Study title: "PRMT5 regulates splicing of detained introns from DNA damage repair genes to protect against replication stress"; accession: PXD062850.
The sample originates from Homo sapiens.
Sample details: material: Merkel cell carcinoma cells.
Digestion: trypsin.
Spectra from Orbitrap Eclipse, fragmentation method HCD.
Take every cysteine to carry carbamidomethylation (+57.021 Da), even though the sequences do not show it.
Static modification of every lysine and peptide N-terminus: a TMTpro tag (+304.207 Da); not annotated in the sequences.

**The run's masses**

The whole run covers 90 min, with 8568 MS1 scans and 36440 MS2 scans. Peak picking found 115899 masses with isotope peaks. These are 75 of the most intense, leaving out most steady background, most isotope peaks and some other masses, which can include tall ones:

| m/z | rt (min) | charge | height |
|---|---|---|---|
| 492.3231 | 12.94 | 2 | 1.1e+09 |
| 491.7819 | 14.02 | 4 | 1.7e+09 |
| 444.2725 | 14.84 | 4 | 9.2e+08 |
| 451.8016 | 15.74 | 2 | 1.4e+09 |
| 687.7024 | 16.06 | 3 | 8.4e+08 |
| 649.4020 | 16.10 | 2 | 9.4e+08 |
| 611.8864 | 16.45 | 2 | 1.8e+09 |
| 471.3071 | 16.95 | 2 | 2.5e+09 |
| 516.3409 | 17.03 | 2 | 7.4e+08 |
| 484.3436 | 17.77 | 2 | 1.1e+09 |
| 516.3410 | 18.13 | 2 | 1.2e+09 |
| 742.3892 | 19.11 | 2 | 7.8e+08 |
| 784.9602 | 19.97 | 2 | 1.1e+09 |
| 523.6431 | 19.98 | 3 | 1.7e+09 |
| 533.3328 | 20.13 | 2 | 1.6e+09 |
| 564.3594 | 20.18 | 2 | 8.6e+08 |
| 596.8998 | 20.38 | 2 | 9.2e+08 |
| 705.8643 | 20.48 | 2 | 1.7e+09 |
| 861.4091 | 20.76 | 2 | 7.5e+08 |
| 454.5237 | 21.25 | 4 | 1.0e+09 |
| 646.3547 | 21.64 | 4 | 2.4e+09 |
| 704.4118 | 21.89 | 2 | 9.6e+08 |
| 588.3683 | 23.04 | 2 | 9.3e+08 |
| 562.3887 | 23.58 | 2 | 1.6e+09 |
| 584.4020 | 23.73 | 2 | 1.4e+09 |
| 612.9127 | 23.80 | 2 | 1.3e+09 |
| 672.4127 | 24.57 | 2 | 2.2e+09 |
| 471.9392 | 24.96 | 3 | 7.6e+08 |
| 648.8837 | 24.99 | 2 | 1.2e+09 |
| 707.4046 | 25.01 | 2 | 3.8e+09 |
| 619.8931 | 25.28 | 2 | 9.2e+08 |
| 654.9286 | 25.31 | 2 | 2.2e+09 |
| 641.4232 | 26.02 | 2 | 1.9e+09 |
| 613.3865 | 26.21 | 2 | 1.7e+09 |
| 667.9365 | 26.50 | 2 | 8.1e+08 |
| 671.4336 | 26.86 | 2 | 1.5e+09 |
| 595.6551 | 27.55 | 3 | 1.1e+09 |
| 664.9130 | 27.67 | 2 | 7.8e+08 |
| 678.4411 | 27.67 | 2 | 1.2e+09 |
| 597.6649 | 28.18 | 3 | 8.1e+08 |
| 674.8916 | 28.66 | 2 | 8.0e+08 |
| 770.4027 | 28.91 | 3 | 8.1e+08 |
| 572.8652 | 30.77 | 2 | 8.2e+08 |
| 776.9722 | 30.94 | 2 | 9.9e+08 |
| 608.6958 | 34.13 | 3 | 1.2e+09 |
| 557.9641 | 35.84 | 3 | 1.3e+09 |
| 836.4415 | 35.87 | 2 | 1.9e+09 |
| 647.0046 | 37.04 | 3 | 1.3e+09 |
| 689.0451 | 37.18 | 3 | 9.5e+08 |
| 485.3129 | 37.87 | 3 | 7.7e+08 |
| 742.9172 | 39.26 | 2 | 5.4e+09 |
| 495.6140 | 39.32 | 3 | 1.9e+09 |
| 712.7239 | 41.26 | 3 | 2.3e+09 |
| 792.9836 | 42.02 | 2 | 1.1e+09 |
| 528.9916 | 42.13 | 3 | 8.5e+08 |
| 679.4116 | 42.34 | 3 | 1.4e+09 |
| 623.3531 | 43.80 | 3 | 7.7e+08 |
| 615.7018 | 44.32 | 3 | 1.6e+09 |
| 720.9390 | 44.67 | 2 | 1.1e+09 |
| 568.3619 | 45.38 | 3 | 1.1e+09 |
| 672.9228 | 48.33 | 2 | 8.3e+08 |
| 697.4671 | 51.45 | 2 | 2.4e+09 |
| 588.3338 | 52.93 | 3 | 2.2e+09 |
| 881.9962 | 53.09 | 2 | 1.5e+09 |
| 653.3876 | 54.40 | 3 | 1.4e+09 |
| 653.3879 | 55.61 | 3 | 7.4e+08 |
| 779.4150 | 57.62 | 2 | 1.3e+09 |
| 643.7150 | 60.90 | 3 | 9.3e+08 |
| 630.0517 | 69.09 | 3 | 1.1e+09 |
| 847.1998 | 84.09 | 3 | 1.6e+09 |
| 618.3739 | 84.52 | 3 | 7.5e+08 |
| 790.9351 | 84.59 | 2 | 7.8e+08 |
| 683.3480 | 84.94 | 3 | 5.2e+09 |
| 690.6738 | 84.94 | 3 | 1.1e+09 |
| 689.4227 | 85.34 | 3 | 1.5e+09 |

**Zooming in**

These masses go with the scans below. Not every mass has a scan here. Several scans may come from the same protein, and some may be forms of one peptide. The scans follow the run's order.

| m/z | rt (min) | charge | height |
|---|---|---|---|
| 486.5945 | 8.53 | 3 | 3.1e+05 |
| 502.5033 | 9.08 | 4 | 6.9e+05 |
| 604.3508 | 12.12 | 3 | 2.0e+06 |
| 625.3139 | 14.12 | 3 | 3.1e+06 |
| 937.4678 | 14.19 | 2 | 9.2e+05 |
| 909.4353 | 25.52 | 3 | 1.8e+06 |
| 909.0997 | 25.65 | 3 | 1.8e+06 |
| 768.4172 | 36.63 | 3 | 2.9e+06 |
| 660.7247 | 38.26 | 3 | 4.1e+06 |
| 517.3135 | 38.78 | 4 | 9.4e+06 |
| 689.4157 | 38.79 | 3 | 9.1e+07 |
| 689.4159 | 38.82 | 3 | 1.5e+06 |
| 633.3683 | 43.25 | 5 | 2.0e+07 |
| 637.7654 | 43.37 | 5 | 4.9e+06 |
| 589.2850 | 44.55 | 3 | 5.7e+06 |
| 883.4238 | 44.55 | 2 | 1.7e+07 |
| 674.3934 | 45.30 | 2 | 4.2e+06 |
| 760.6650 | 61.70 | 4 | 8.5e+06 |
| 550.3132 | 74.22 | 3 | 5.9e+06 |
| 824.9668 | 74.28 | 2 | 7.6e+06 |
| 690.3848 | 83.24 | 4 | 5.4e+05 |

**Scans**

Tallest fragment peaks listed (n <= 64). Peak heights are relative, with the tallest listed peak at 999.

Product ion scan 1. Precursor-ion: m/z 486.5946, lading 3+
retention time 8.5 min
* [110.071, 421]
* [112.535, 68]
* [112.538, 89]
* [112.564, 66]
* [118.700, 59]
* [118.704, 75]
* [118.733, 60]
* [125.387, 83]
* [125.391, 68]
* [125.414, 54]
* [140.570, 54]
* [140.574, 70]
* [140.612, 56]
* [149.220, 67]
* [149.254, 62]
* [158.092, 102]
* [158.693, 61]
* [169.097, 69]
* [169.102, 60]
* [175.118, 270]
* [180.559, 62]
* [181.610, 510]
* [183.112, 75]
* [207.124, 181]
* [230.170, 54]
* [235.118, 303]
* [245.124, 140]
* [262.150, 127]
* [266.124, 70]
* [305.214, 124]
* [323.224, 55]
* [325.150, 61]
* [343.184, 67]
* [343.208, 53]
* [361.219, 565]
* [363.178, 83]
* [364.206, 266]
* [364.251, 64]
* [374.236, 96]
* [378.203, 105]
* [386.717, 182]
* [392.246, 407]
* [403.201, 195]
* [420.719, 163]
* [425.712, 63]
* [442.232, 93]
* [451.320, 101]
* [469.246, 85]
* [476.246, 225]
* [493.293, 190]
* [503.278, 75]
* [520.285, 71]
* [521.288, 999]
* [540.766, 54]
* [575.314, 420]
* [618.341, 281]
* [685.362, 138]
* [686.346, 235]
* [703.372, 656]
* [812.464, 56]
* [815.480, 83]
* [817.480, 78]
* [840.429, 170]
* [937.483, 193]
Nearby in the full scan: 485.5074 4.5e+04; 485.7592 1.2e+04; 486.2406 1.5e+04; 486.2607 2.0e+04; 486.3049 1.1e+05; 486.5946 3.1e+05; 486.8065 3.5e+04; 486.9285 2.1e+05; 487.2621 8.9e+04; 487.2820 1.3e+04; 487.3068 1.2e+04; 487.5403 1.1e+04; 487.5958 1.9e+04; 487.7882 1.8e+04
Peptide call: SEPHQVDVSR - 99%
Source protein: TAF5-like RNA polymerase II p300/CBP-associated factor-associated factor 65 kDa subunit 5L (TAF5L, O75529)
Ions assigned: 521.29 b2, 703.37 y6, 361.22 y3, 110.07 imm. H, 575.31 y5, 392.25 b1, 235.12 PH internal, 618.34 b3, 175.12 y1, 686.35 y6-NH3, 476.25 y4, 937.48 y8, 493.29 a2, 207.12 PH-CO internal, 840.43 y7, 420.72 y7++, 245.12 y2-NH3, 685.36 y6-H2O, 262.15 y2, 305.21 tag ion, 378.20 b4++, 158.09 y1-NH3, 442.23 b5++, 469.25 y8++, 363.18 PHQ internal, 503.28 b2-H2O, 266.12 HQ internal, 343.18 y6-H2O++, 364.25 a1, 540.77 b7-NH3++, 343.21 y3-H2O

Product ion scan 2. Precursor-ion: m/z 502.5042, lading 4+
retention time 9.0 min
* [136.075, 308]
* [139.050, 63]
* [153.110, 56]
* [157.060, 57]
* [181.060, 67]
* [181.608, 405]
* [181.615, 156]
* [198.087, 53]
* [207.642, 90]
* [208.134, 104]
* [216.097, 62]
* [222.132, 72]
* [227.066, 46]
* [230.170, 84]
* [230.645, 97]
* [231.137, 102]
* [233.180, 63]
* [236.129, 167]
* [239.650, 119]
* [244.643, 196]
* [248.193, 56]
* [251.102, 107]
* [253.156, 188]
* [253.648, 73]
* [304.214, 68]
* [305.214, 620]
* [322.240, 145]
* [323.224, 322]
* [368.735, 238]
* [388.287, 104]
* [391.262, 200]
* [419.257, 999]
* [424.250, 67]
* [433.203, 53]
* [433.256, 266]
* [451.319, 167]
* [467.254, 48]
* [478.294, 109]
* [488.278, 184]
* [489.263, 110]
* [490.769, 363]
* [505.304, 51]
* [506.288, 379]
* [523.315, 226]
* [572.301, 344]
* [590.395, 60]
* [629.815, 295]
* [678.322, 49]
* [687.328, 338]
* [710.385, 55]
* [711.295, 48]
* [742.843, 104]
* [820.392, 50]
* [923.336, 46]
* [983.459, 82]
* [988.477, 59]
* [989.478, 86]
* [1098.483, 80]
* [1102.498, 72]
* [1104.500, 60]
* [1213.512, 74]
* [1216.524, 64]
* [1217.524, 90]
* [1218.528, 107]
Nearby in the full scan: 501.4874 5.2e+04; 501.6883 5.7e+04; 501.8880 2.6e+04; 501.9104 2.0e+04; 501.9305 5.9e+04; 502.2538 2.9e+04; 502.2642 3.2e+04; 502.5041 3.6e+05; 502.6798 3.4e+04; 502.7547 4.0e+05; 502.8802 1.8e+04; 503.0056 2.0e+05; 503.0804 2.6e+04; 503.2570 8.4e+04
Peptide call: NSQDDYDEERK - 99%
Source protein: Signal recognition particle subunit SRP72 (SRP72, O76094)
Ions assigned: 419.26 b1, 305.21 tag ion, 506.29 b2, 490.77 y5++, 572.30 y6++, 687.33 y8++, 136.08 imm. Y, 629.82 y7++, 433.26 y4++, 368.74 y3++, 391.26 a1, 488.28 b2-H2O, 451.32 y1, 489.26 b2-NH3, 478.29 a2, 742.84 y9-NH3++, 304.21 y2++, 424.25 y4-H2O++, 216.10 SQ internal, 590.40 y2-NH3, 198.09 SQ-H2O internal, 678.32 y8-H2O++

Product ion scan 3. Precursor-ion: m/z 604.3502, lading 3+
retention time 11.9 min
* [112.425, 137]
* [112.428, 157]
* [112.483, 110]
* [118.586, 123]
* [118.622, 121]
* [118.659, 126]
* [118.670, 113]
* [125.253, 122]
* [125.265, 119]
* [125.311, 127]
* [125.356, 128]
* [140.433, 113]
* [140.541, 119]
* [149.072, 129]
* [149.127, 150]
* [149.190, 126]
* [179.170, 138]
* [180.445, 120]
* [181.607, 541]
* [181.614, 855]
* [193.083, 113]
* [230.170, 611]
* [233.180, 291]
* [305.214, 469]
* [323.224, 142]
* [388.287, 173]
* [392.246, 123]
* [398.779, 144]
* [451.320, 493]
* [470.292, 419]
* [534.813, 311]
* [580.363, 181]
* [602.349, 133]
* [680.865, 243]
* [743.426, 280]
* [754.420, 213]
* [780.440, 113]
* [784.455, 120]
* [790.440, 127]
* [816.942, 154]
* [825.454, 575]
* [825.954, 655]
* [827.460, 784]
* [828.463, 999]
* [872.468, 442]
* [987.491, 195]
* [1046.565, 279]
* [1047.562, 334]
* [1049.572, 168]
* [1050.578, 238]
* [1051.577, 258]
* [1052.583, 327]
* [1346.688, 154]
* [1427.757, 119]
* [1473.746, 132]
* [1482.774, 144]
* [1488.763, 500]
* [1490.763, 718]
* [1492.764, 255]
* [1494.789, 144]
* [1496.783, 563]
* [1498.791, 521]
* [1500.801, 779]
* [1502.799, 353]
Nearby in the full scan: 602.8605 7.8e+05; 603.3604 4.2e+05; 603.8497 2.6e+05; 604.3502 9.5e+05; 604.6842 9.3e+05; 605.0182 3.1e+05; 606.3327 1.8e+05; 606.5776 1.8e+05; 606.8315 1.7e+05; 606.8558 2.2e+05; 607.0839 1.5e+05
Peptide call: SKDEYEK - 99%
Source protein: Serine/arginine-rich splicing factor 6 (SRSF6, Q13247)
Ions assigned: 451.32 y1, 305.21 tag ion, 872.47 y4, 470.29 b3++, 534.81 b4++, 743.43 y3, 680.87 b6++, 987.49 y5, 580.36 y2, 392.25 b1

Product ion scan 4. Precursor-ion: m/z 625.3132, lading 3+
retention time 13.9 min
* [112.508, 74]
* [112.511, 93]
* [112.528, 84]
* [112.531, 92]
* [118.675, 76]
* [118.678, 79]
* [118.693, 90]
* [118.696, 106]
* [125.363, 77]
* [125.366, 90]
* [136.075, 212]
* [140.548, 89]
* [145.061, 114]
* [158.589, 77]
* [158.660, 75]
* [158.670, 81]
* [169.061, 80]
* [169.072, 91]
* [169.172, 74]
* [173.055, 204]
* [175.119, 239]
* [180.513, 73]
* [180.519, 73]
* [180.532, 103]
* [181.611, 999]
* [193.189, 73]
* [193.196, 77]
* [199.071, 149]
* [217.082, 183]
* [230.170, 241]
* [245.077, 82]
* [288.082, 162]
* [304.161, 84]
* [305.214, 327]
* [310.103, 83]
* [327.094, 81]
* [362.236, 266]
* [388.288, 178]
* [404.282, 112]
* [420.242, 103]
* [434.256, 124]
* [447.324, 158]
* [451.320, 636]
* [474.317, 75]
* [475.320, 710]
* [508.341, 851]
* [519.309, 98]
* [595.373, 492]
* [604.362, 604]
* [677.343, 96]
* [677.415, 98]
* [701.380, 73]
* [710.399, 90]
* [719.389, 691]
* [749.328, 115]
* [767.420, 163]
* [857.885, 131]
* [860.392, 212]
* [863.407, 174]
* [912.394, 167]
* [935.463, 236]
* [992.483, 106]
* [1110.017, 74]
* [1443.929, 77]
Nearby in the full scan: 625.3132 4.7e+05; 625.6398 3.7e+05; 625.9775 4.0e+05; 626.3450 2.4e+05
Peptide call: GLEDTDGDGDSGK - 99%
Source protein: ATP-dependent RNA helicase DDX51 (DDX51, Q8N8A6)
Ions assigned: 508.34 y2, 475.32 b2, 719.39 b4, 451.32 y1, 604.36 b3, 595.37 y3, 305.21 tag ion, 362.24 b1, 935.46 b6, 173.06 DG internal, 217.08 DT internal, 767.42 y5, 288.08 DGD internal, 447.32 a2, 199.07 DT-H2O internal, 145.06 SG internal, 992.48 b7, 710.40 y4, 245.08 ED internal, 701.38 b4-H2O

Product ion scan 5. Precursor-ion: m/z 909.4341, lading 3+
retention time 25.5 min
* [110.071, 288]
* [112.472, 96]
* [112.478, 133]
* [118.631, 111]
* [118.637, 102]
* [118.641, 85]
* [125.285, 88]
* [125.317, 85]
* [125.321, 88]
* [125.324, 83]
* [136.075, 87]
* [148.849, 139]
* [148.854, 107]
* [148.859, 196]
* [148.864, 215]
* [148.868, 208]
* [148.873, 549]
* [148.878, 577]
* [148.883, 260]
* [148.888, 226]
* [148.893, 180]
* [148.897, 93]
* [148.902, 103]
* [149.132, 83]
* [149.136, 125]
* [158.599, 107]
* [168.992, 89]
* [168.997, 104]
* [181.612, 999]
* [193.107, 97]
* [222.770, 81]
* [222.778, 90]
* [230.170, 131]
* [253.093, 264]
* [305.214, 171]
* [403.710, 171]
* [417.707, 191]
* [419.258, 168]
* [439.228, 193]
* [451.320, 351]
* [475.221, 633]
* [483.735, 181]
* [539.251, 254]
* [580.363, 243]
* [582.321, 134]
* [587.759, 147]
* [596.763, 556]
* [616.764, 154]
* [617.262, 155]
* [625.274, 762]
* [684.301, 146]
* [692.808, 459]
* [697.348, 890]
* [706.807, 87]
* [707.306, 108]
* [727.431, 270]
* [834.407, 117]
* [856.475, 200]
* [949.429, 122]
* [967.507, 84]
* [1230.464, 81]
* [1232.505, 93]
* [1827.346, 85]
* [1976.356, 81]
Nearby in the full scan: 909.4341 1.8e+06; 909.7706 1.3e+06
Peptide call: NYDHDQDGYISQEEFEK at M+1 - 99%
Source protein: RAS guanyl-releasing protein 1 (RASGRP1, O95267)
Ions assigned: 697.35 b3, 625.27 b8++, 475.22 b5++, 596.76 b7++, 451.32 y1, 110.07 imm. H, 727.43 y3, 253.09 DH internal, 539.25 b6++, 580.36 y2, 856.48 y4, 417.71 b4++, 305.21 tag ion, 419.26 b1, 617.26 b8-NH3++ 13C, 616.76 b8-NH3++, 587.76 b7-H2O++, 582.32 b2, 949.43 b5, 834.41 b4, 707.31 b9++ 13C, 1232.51 b8-NH3, 706.81 b9++, 136.08 imm. Y, 967.51 y5-H2O

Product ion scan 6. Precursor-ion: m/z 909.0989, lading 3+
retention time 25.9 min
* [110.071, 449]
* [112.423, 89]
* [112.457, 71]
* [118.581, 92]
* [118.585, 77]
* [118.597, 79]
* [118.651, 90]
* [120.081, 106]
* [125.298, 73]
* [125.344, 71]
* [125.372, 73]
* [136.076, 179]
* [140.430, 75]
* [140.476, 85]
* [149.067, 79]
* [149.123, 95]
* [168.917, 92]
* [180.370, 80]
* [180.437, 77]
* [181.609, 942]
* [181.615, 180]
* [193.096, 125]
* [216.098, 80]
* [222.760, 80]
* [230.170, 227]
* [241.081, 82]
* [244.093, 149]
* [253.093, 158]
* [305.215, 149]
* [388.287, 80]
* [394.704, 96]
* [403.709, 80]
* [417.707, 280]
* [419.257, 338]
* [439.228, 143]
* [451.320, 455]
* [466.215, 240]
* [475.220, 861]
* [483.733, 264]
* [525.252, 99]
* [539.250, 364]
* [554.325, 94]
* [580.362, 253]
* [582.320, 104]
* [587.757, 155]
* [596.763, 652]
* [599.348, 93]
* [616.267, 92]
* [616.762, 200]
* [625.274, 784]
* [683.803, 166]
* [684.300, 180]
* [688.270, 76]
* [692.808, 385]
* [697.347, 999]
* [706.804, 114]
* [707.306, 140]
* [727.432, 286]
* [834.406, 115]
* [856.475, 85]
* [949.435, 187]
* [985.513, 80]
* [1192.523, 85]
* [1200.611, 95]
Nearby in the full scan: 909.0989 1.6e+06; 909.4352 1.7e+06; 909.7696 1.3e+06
Peptide call: NYDHDQDGYISQEEFEK - 99%
Source protein: RAS guanyl-releasing protein 1 (RASGRP1, O95267)
Ions assigned: 697.35 b3, 475.22 b5++, 625.27 b8++, 596.76 b7++, 451.32 y1, 110.07 imm. H, 539.25 b6++, 419.26 b1, 727.43 y3, 417.71 b4++, 580.36 y2, 466.22 b5-H2O++, 616.76 b8-NH3++, 949.44 b5, 136.08 imm. Y, 253.09 DH internal, 587.76 b7-H2O++, 244.09 DQ internal, 305.22 tag ion, 707.31 b9++ 13C, 834.41 b4, 706.80 b9++, 120.08 imm. F, 582.32 b2, 1200.61 y7, 554.33 a2, 616.27 b8-H2O++, 856.48 y4, 1192.52 b7, 216.10 SQ internal, 985.51 y5

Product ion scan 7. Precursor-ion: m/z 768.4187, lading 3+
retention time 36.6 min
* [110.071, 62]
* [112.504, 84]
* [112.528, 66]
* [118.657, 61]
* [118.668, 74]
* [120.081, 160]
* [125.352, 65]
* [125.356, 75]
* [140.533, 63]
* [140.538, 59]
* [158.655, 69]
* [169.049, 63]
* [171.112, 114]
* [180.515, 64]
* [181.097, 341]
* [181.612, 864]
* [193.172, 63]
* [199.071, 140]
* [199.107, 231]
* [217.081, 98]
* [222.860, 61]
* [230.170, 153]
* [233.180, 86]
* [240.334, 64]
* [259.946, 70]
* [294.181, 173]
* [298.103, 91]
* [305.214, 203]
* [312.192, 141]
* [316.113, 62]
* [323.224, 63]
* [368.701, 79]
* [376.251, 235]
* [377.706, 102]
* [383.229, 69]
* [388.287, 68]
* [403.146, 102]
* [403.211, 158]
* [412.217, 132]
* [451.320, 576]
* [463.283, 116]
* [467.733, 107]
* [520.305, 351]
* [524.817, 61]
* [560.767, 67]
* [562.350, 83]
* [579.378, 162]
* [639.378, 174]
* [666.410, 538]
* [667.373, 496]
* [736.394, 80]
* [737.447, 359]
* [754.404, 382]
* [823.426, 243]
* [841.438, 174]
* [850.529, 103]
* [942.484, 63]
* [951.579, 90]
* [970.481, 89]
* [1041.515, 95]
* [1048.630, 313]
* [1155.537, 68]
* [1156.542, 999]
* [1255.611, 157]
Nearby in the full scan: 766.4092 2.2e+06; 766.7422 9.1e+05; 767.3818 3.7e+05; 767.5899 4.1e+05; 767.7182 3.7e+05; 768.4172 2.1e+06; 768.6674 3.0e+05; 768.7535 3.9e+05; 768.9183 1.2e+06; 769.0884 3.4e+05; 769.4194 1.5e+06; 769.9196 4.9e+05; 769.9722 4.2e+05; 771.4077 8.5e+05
Peptide call: ASGFSSEADVPTLASQK - 99%
Source protein: Transient receptor potential cation channel subfamily M member 2 (TRPM2, O94759)
Ions assigned: 1156.54 b9, 451.32 y1, 666.41 y3, 667.37 b4, 754.40 b5, 737.45 y4, 520.31 b3, 181.10 PT-H2O internal, 1048.63 y7, 823.43 b6-H2O, 376.25 b1, 199.11 PT internal, 305.21 tag ion, 639.38 a4, 841.44 b6, 294.18 PTL-H2O internal, 579.38 y2, 120.08 imm. F, 1255.61 b10, 312.19 PTL internal, 199.07 SE-H2O internal, 463.28 b2, 171.11 PT-CO internal, 850.53 y5, 403.15 SEAD internal, 217.08 SE internal, 1041.52 b8, 298.10 EAD-H2O internal, 951.58 y6, 970.48 b7, 562.35 y2-NH3, 736.39 b5-H2O, 383.23 PTLA internal, 942.48 a7, 316.11 EAD internal, 524.82 y7++

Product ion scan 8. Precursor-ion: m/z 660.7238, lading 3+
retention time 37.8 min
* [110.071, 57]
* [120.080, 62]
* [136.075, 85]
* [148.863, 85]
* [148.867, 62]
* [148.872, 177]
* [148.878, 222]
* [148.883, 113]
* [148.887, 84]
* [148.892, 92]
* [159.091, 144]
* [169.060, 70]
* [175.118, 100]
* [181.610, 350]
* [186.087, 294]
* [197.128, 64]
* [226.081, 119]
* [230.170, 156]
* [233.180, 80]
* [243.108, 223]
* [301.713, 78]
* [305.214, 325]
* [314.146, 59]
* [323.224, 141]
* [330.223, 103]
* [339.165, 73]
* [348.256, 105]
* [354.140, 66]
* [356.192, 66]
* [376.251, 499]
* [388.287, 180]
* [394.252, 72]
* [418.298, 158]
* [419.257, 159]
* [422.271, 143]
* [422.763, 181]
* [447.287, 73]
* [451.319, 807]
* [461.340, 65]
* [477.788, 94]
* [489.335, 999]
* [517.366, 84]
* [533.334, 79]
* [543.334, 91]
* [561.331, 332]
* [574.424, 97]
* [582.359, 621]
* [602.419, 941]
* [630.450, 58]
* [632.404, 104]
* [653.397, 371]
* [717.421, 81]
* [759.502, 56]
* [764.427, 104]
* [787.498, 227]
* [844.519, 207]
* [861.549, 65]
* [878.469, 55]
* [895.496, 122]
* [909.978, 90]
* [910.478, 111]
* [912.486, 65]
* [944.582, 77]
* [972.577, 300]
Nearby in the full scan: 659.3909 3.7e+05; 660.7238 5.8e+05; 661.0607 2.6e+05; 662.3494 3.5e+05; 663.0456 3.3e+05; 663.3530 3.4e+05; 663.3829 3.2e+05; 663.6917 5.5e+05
Peptide call: ALIGQGQLNQAMK - 99%
Source protein: Signal recognition particle subunit SRP72 (SRP72, O76094)
Ions assigned: 489.34 b2, 602.42 b3, 451.32 y1, 582.36 y2, 376.25 b1, 653.40 y3, 305.21 tag ion, 972.58 b7, 186.09 GQ internal, 787.50 b5, 243.11 NQ internal, 844.52 b6, 895.50 y5, 348.26 a1, 764.43 y4-NH3, 574.42 a3, 944.58 a7, 356.19 QLN internal, 461.34 a2, 314.15 QGQ internal, 759.50 a5, 878.47 y5-NH3

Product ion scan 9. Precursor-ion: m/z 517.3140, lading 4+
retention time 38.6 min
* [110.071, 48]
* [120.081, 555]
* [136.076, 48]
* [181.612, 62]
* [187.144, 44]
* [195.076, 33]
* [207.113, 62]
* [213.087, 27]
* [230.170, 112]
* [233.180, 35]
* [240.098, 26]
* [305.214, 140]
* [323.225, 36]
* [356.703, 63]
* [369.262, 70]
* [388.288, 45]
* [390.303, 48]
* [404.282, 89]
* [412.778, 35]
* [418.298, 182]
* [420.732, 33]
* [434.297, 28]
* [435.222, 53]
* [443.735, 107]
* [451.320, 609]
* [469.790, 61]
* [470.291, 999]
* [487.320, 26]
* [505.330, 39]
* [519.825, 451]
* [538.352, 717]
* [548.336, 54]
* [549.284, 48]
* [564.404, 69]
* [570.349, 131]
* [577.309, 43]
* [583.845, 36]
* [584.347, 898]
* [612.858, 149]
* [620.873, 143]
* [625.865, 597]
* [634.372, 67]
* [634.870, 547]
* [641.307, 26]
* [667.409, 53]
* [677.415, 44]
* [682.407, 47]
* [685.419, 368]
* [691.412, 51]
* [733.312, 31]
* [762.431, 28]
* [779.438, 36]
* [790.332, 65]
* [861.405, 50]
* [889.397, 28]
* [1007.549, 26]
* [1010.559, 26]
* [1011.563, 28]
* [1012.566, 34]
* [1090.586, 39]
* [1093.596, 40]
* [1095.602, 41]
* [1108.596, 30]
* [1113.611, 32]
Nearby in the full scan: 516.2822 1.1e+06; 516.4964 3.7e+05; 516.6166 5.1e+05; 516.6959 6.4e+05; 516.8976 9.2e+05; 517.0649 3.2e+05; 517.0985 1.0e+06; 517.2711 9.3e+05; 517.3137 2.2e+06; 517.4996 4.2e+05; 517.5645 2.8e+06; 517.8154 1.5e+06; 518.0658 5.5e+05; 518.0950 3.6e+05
Peptide call: KSDVETIFSK - 99%
Source protein: RNA-binding protein Raly (RALY, Q9UKM9)
Ions assigned: 470.29 b3++, 584.35 b5++, 538.35 y2, 451.32 y1, 625.87 b6-H2O++, 120.08 imm. F, 634.87 b6++, 519.83 b4++, 685.42 y3, 305.21 tag ion, 369.26 b1++, 667.41 y3-H2O, 691.41 b7++, 682.41 b7-H2O++, 412.78 b2++, 1012.57 y6-NH3 13C, 1011.56 y6-NH3, 434.30 y1-NH3

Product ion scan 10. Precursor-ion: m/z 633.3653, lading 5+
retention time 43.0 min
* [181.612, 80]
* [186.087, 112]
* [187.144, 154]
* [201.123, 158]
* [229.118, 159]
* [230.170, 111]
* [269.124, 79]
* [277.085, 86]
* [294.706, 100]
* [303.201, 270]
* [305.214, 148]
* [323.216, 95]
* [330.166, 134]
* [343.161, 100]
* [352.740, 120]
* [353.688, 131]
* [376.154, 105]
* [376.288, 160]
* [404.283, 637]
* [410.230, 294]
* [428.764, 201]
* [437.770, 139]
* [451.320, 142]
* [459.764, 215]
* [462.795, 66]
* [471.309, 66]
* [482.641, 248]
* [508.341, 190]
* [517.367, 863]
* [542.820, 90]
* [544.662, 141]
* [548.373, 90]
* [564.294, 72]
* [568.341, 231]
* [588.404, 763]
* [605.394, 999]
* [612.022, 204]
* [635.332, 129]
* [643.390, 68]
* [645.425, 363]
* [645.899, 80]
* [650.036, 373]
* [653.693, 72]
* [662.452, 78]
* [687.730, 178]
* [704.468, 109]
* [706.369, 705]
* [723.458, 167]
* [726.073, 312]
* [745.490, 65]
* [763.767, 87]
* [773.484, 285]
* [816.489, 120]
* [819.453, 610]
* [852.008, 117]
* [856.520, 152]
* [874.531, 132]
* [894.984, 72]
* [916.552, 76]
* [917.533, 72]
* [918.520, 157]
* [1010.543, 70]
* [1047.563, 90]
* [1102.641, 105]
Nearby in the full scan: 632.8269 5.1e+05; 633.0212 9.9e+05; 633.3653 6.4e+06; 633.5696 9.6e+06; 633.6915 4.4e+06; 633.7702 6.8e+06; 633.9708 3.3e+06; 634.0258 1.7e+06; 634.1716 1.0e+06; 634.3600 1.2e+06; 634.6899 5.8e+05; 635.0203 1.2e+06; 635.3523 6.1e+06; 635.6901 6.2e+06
Peptide call: VLAGQTLDINMAGEPKPDRPK - 90%
Source protein: RNA-binding protein Raly (RALY, Q9UKM9)
Ions assigned: 517.37 b2, 588.40 b3, 404.28 b1, 650.04 y12+++, 645.43 b4, 726.07 y14+++, 773.48 b5, 482.64 y7+++, 568.34 y10+++, 612.02 y11+++, 687.73 y13+++, 723.46 y7++, 376.29 a1, 229.12 LD internal, 201.12 LD-CO internal, 856.52 b6-H2O, 305.21 tag ion, 451.32 y1, 544.66 y9+++, 330.17 TLD internal, 874.53 b6, 816.49 y9++, 352.74 y3++, 852.01 y10++, 186.09 GQ internal, 704.47 y3, 1102.64 b8, 343.16 DIN internal, 548.37 y2, 763.77 y15+++, 916.55 y5, 917.53 y11++, 745.49 a5

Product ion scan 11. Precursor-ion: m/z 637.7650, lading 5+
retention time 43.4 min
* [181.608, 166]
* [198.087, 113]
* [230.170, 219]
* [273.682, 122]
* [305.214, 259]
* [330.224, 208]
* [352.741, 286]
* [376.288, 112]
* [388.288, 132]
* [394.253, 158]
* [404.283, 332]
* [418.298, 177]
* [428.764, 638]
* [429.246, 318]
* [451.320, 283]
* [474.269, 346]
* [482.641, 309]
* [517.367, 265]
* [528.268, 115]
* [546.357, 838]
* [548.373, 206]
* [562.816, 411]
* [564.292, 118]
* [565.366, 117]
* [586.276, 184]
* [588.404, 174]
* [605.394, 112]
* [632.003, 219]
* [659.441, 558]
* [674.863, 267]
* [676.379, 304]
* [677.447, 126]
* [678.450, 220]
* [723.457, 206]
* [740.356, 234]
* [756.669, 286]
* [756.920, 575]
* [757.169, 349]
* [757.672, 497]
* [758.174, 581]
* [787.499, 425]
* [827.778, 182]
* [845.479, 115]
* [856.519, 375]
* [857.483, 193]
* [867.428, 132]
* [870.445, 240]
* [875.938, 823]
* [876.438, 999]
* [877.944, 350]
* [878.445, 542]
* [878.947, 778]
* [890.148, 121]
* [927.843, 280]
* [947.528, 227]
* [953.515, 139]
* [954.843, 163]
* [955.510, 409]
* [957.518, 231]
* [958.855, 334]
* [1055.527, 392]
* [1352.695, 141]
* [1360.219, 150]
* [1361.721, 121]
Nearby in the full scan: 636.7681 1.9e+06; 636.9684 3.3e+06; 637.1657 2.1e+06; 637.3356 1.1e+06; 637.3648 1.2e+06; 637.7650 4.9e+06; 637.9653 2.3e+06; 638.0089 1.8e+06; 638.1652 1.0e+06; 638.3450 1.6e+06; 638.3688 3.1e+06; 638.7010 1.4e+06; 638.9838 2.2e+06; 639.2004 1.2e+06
Peptide call: VLAGQTLDINMAGEPKPDRPK, carrying a sodium ion in place of a proton (+21.982 Da) at an undetermined site - 40%
Source protein: RNA-binding protein Raly (RALY, Q9UKM9), if the peptide is right
Ions assigned: 856.52 b6-H2O, 404.28 b1, 482.64 y7+++, 352.74 y3++, 451.32 y1, 927.84 y20+++, 517.37 b2, 305.21 tag ion, 548.37 y2, 723.46 y7++, 588.40 b3, 890.15 y19+++, 376.29 a1

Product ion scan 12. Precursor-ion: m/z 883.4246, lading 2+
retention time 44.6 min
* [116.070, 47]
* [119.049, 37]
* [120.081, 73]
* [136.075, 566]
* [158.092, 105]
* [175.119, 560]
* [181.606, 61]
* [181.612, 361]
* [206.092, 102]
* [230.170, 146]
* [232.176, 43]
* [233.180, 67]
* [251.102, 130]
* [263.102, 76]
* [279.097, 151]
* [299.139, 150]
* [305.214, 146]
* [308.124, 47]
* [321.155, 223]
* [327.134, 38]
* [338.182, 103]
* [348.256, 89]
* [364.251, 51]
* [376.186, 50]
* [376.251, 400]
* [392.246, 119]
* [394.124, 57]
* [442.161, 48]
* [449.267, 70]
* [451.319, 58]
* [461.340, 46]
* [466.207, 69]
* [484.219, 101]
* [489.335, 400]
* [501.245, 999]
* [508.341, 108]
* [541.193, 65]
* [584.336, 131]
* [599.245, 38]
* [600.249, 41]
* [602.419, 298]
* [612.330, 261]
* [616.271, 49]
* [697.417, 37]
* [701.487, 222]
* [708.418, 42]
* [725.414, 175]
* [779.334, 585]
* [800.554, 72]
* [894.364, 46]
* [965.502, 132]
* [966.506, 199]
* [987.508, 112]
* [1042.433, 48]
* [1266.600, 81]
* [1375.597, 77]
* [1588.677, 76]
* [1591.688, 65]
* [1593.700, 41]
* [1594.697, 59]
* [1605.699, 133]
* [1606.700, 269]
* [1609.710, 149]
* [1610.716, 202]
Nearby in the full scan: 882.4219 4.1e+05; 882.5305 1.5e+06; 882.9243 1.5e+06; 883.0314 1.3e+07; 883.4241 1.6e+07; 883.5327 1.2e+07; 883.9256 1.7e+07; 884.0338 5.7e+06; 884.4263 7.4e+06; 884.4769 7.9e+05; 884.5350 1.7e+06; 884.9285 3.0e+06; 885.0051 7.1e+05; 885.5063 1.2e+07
Peptide call: SGYIFDYDYYR - 99%
Source protein: RNA-binding protein Raly (RALY, Q9UKM9)
Ions assigned: 501.25 y3, 779.33 y5, 136.08 imm. Y, 175.12 y1, 612.33 b3, 321.16 y2-NH3, 725.41 b4, 279.10 DY internal, 299.14 YY-CO internal, 305.21 tag ion, 584.34 a3, 251.10 DY-CO internal, 392.25 b1, 987.51 b6, 158.09 y1-NH3, 338.18 y2, 484.22 y3-NH3, 263.10 FD internal, 120.08 imm. F, 449.27 b2, 541.19 FDYD internal, 394.12 DYD internal, 364.25 a1, 376.19 IFD internal, 616.27 y4, 442.16 YDY internal, 894.36 y6, 327.13 YY internal, 599.25 y4-NH3, 697.42 a4

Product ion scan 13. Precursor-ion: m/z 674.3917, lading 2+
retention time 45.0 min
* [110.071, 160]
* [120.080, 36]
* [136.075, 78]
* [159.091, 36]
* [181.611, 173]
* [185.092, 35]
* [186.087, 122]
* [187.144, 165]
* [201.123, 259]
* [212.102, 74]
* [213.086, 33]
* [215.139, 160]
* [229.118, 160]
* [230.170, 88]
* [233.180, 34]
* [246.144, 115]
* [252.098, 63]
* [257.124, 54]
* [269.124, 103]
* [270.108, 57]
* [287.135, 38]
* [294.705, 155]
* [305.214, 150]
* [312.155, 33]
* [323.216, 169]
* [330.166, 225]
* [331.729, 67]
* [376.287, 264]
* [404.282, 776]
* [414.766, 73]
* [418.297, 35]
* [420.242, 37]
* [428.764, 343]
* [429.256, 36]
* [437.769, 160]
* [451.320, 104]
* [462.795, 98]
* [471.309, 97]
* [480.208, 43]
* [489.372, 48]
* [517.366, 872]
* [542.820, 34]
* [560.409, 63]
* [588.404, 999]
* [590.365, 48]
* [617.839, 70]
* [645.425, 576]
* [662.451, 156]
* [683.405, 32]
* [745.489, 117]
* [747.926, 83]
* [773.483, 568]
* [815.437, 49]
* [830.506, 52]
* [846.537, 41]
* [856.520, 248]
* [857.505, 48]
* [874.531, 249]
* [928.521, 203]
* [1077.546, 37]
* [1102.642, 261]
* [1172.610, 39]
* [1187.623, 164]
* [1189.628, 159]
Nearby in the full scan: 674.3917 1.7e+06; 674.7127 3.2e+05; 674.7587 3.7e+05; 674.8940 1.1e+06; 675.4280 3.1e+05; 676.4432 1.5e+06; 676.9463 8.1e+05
Compared with scan 10, the neutral mass is about 1815.02 Da lighter. Recurring here: scan 10's b1, b2, b3, b4, b5, b6 and b8.
Peptide call: VLAGQTLDIN - 99%
Source protein: RNA-binding protein Raly (RALY, Q9UKM9)
Ions assigned: 588.40 b3, 517.37 b2, 404.28 b1, 645.43 b4, 773.48 b5, 376.29 a1, 1102.64 b8, 874.53 b6, 856.52 b6-H2O, 330.17 TLD internal, 187.14 TL-CO internal, 229.12 y2-NH3, 215.14 TL internal, 305.21 tag ion, 186.09 GQ internal, 745.49 a5, 246.14 y2, 269.12 GQT-H2O internal, 560.41 a3, 257.12 AGQ internal, 857.51 b6-NH3, 489.37 a2, 846.54 a6, 287.14 GQT internal, 312.16 TLD-H2O internal

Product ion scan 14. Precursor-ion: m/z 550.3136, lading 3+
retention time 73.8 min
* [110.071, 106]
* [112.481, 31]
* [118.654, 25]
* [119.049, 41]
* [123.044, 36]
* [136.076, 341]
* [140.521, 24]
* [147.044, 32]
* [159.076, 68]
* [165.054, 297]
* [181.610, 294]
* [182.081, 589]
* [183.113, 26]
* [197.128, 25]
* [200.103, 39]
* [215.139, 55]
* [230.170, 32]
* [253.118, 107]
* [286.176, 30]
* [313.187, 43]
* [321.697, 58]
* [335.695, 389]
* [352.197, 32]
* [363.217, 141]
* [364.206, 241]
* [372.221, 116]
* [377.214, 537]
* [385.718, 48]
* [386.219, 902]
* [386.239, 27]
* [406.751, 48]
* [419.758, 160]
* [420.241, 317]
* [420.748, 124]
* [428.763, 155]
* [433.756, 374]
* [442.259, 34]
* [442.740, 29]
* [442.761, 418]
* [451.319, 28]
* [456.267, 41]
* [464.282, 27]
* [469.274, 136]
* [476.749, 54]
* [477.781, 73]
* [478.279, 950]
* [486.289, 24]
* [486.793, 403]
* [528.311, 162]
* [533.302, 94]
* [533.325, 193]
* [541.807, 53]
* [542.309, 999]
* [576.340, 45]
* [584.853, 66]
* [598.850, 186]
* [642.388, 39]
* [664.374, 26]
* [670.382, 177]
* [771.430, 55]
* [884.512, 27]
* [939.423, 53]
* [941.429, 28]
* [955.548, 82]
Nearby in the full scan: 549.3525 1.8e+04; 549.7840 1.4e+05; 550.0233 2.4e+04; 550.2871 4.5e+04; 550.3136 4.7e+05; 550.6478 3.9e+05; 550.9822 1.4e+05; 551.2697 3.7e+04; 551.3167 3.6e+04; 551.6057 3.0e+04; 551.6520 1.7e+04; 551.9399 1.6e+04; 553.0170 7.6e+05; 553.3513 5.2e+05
Peptide call: DIHTLAQLISAY - 99%
Source protein: Signal recognition particle subunit SRP72 (SRP72, O76094)
Ions assigned: 542.31 b7++, 478.28 b6++, 386.22 b4++, 182.08 y1, 377.21 b4-H2O++, 442.76 b5++, 335.70 b3++, 433.76 b5-H2O++, 136.08 imm. Y, 420.24 b1, 533.33 b2, 598.85 b8++, 670.38 b3, 469.27 b6-H2O++, 253.12 y2, 110.07 imm. H, 533.30 b7-H2O++, 955.55 b6, 159.08 SA internal, 215.14 TL internal, 771.43 b4, 313.19 LAQ internal, 200.10 AQ internal, 642.39 a3, 352.20 IHT internal, 286.18 TLA internal, 884.51 b5, 197.13 TL-H2O internal

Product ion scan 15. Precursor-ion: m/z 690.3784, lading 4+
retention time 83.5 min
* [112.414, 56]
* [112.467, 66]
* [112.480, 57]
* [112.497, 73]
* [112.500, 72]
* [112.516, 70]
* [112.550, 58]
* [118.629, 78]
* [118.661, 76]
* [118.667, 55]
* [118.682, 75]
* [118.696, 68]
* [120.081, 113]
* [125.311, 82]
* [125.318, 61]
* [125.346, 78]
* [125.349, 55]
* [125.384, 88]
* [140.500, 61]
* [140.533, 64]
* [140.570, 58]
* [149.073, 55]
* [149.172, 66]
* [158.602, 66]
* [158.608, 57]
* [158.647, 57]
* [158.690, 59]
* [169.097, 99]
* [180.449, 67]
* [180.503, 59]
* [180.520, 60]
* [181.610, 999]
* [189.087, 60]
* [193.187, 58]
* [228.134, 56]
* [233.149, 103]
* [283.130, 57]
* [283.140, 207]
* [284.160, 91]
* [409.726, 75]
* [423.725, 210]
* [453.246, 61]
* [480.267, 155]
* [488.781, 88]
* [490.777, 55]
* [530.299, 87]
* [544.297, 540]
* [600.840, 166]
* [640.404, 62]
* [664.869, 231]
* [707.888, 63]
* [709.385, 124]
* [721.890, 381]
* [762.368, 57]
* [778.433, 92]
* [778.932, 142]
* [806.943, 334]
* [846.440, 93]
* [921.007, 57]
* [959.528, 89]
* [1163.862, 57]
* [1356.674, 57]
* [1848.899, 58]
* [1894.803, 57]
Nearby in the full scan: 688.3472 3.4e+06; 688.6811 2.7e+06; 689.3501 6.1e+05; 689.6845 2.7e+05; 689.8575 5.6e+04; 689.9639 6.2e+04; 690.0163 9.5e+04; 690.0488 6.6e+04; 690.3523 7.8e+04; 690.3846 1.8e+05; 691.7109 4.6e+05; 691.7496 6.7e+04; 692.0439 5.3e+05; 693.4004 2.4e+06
Peptide call: FQEHLQLQNLGINPANIGFSTL - 90%
Source protein: Clathrin heavy chain 1 (CLTC, Q00610)
Ions assigned: 544.30 b6++, 721.89 b9++, 806.94 b11++, 664.87 b8++, 423.73 b4++, 283.14 NPA internal, 600.84 b7++, 480.27 b5++, 778.93 b10++ 13C, 709.39 b3, 120.08 imm. F, 233.15 y2, 846.44 b4, 778.43 b10++, 959.53 b5, 453.25 PANIG internal

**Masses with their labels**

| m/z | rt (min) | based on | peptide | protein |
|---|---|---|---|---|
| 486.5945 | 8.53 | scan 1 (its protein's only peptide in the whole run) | SEPHQVDVSR | TAF5L (rests on one peptide) |
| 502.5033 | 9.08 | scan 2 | NSQDDYDEERK | SRP72 |
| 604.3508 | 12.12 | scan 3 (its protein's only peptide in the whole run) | SKDEYEK | SRSF6 (rests on one peptide) |
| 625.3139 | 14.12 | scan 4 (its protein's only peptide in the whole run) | GLEDTDGDGDSGK | DDX51 (rests on one peptide) |
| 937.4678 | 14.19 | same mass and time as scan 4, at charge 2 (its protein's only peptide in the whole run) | GLEDTDGDGDSGK | DDX51 (rests on one peptide) |
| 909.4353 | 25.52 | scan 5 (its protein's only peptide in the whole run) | NYDHDQDGYISQEEFEK at M+1 | RASGRP1 (rests on one peptide) |
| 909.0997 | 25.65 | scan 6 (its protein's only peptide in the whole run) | NYDHDQDGYISQEEFEK | RASGRP1 (rests on one peptide) |
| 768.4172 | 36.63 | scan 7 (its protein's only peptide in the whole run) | ASGFSSEADVPTLASQK | TRPM2 (rests on one peptide) |
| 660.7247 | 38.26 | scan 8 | ALIGQGQLNQAMK | SRP72 |
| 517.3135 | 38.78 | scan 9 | KSDVETIFSK | RALY |
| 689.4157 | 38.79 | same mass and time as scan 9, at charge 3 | KSDVETIFSK | RALY |
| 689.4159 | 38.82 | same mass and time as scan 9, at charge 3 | KSDVETIFSK | RALY |
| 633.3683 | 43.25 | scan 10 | VLAGQTLDINMAGEPKPDRPK | RALY |
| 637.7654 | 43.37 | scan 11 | VLAGQTLDINMAGEPKPDRPK and a sodium ion in place of a proton (+21.982 Da), position not fixed by the fragments (only a guess) | RALY, if the peptide is right |
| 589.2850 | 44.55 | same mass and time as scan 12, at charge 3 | SGYIFDYDYYR | RALY |
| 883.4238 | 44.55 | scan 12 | SGYIFDYDYYR | RALY |
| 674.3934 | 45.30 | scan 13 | VLAGQTLDIN | RALY |
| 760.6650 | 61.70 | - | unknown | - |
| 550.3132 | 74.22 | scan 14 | DIHTLAQLISAY | SRP72 |
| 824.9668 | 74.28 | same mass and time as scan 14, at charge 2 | DIHTLAQLISAY | SRP72 |
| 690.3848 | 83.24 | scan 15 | FQEHLQLQNLGINPANIGFSTL | CLTC |

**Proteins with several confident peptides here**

- Scans 2, 8 and 14: 3 peptides of Signal recognition particle subunit SRP72 (SRP72, O76094). These scans cover residues 138-148, 185-197 and 480-491 of its 671 residues.
- Scans 9, 10, 12 and 13: 4 peptides of RNA-binding protein Raly (RALY, Q9UKM9). These scans cover residues 35-44, 79-99 and 110-120 of its 306 residues. Scan 11 may belong here too.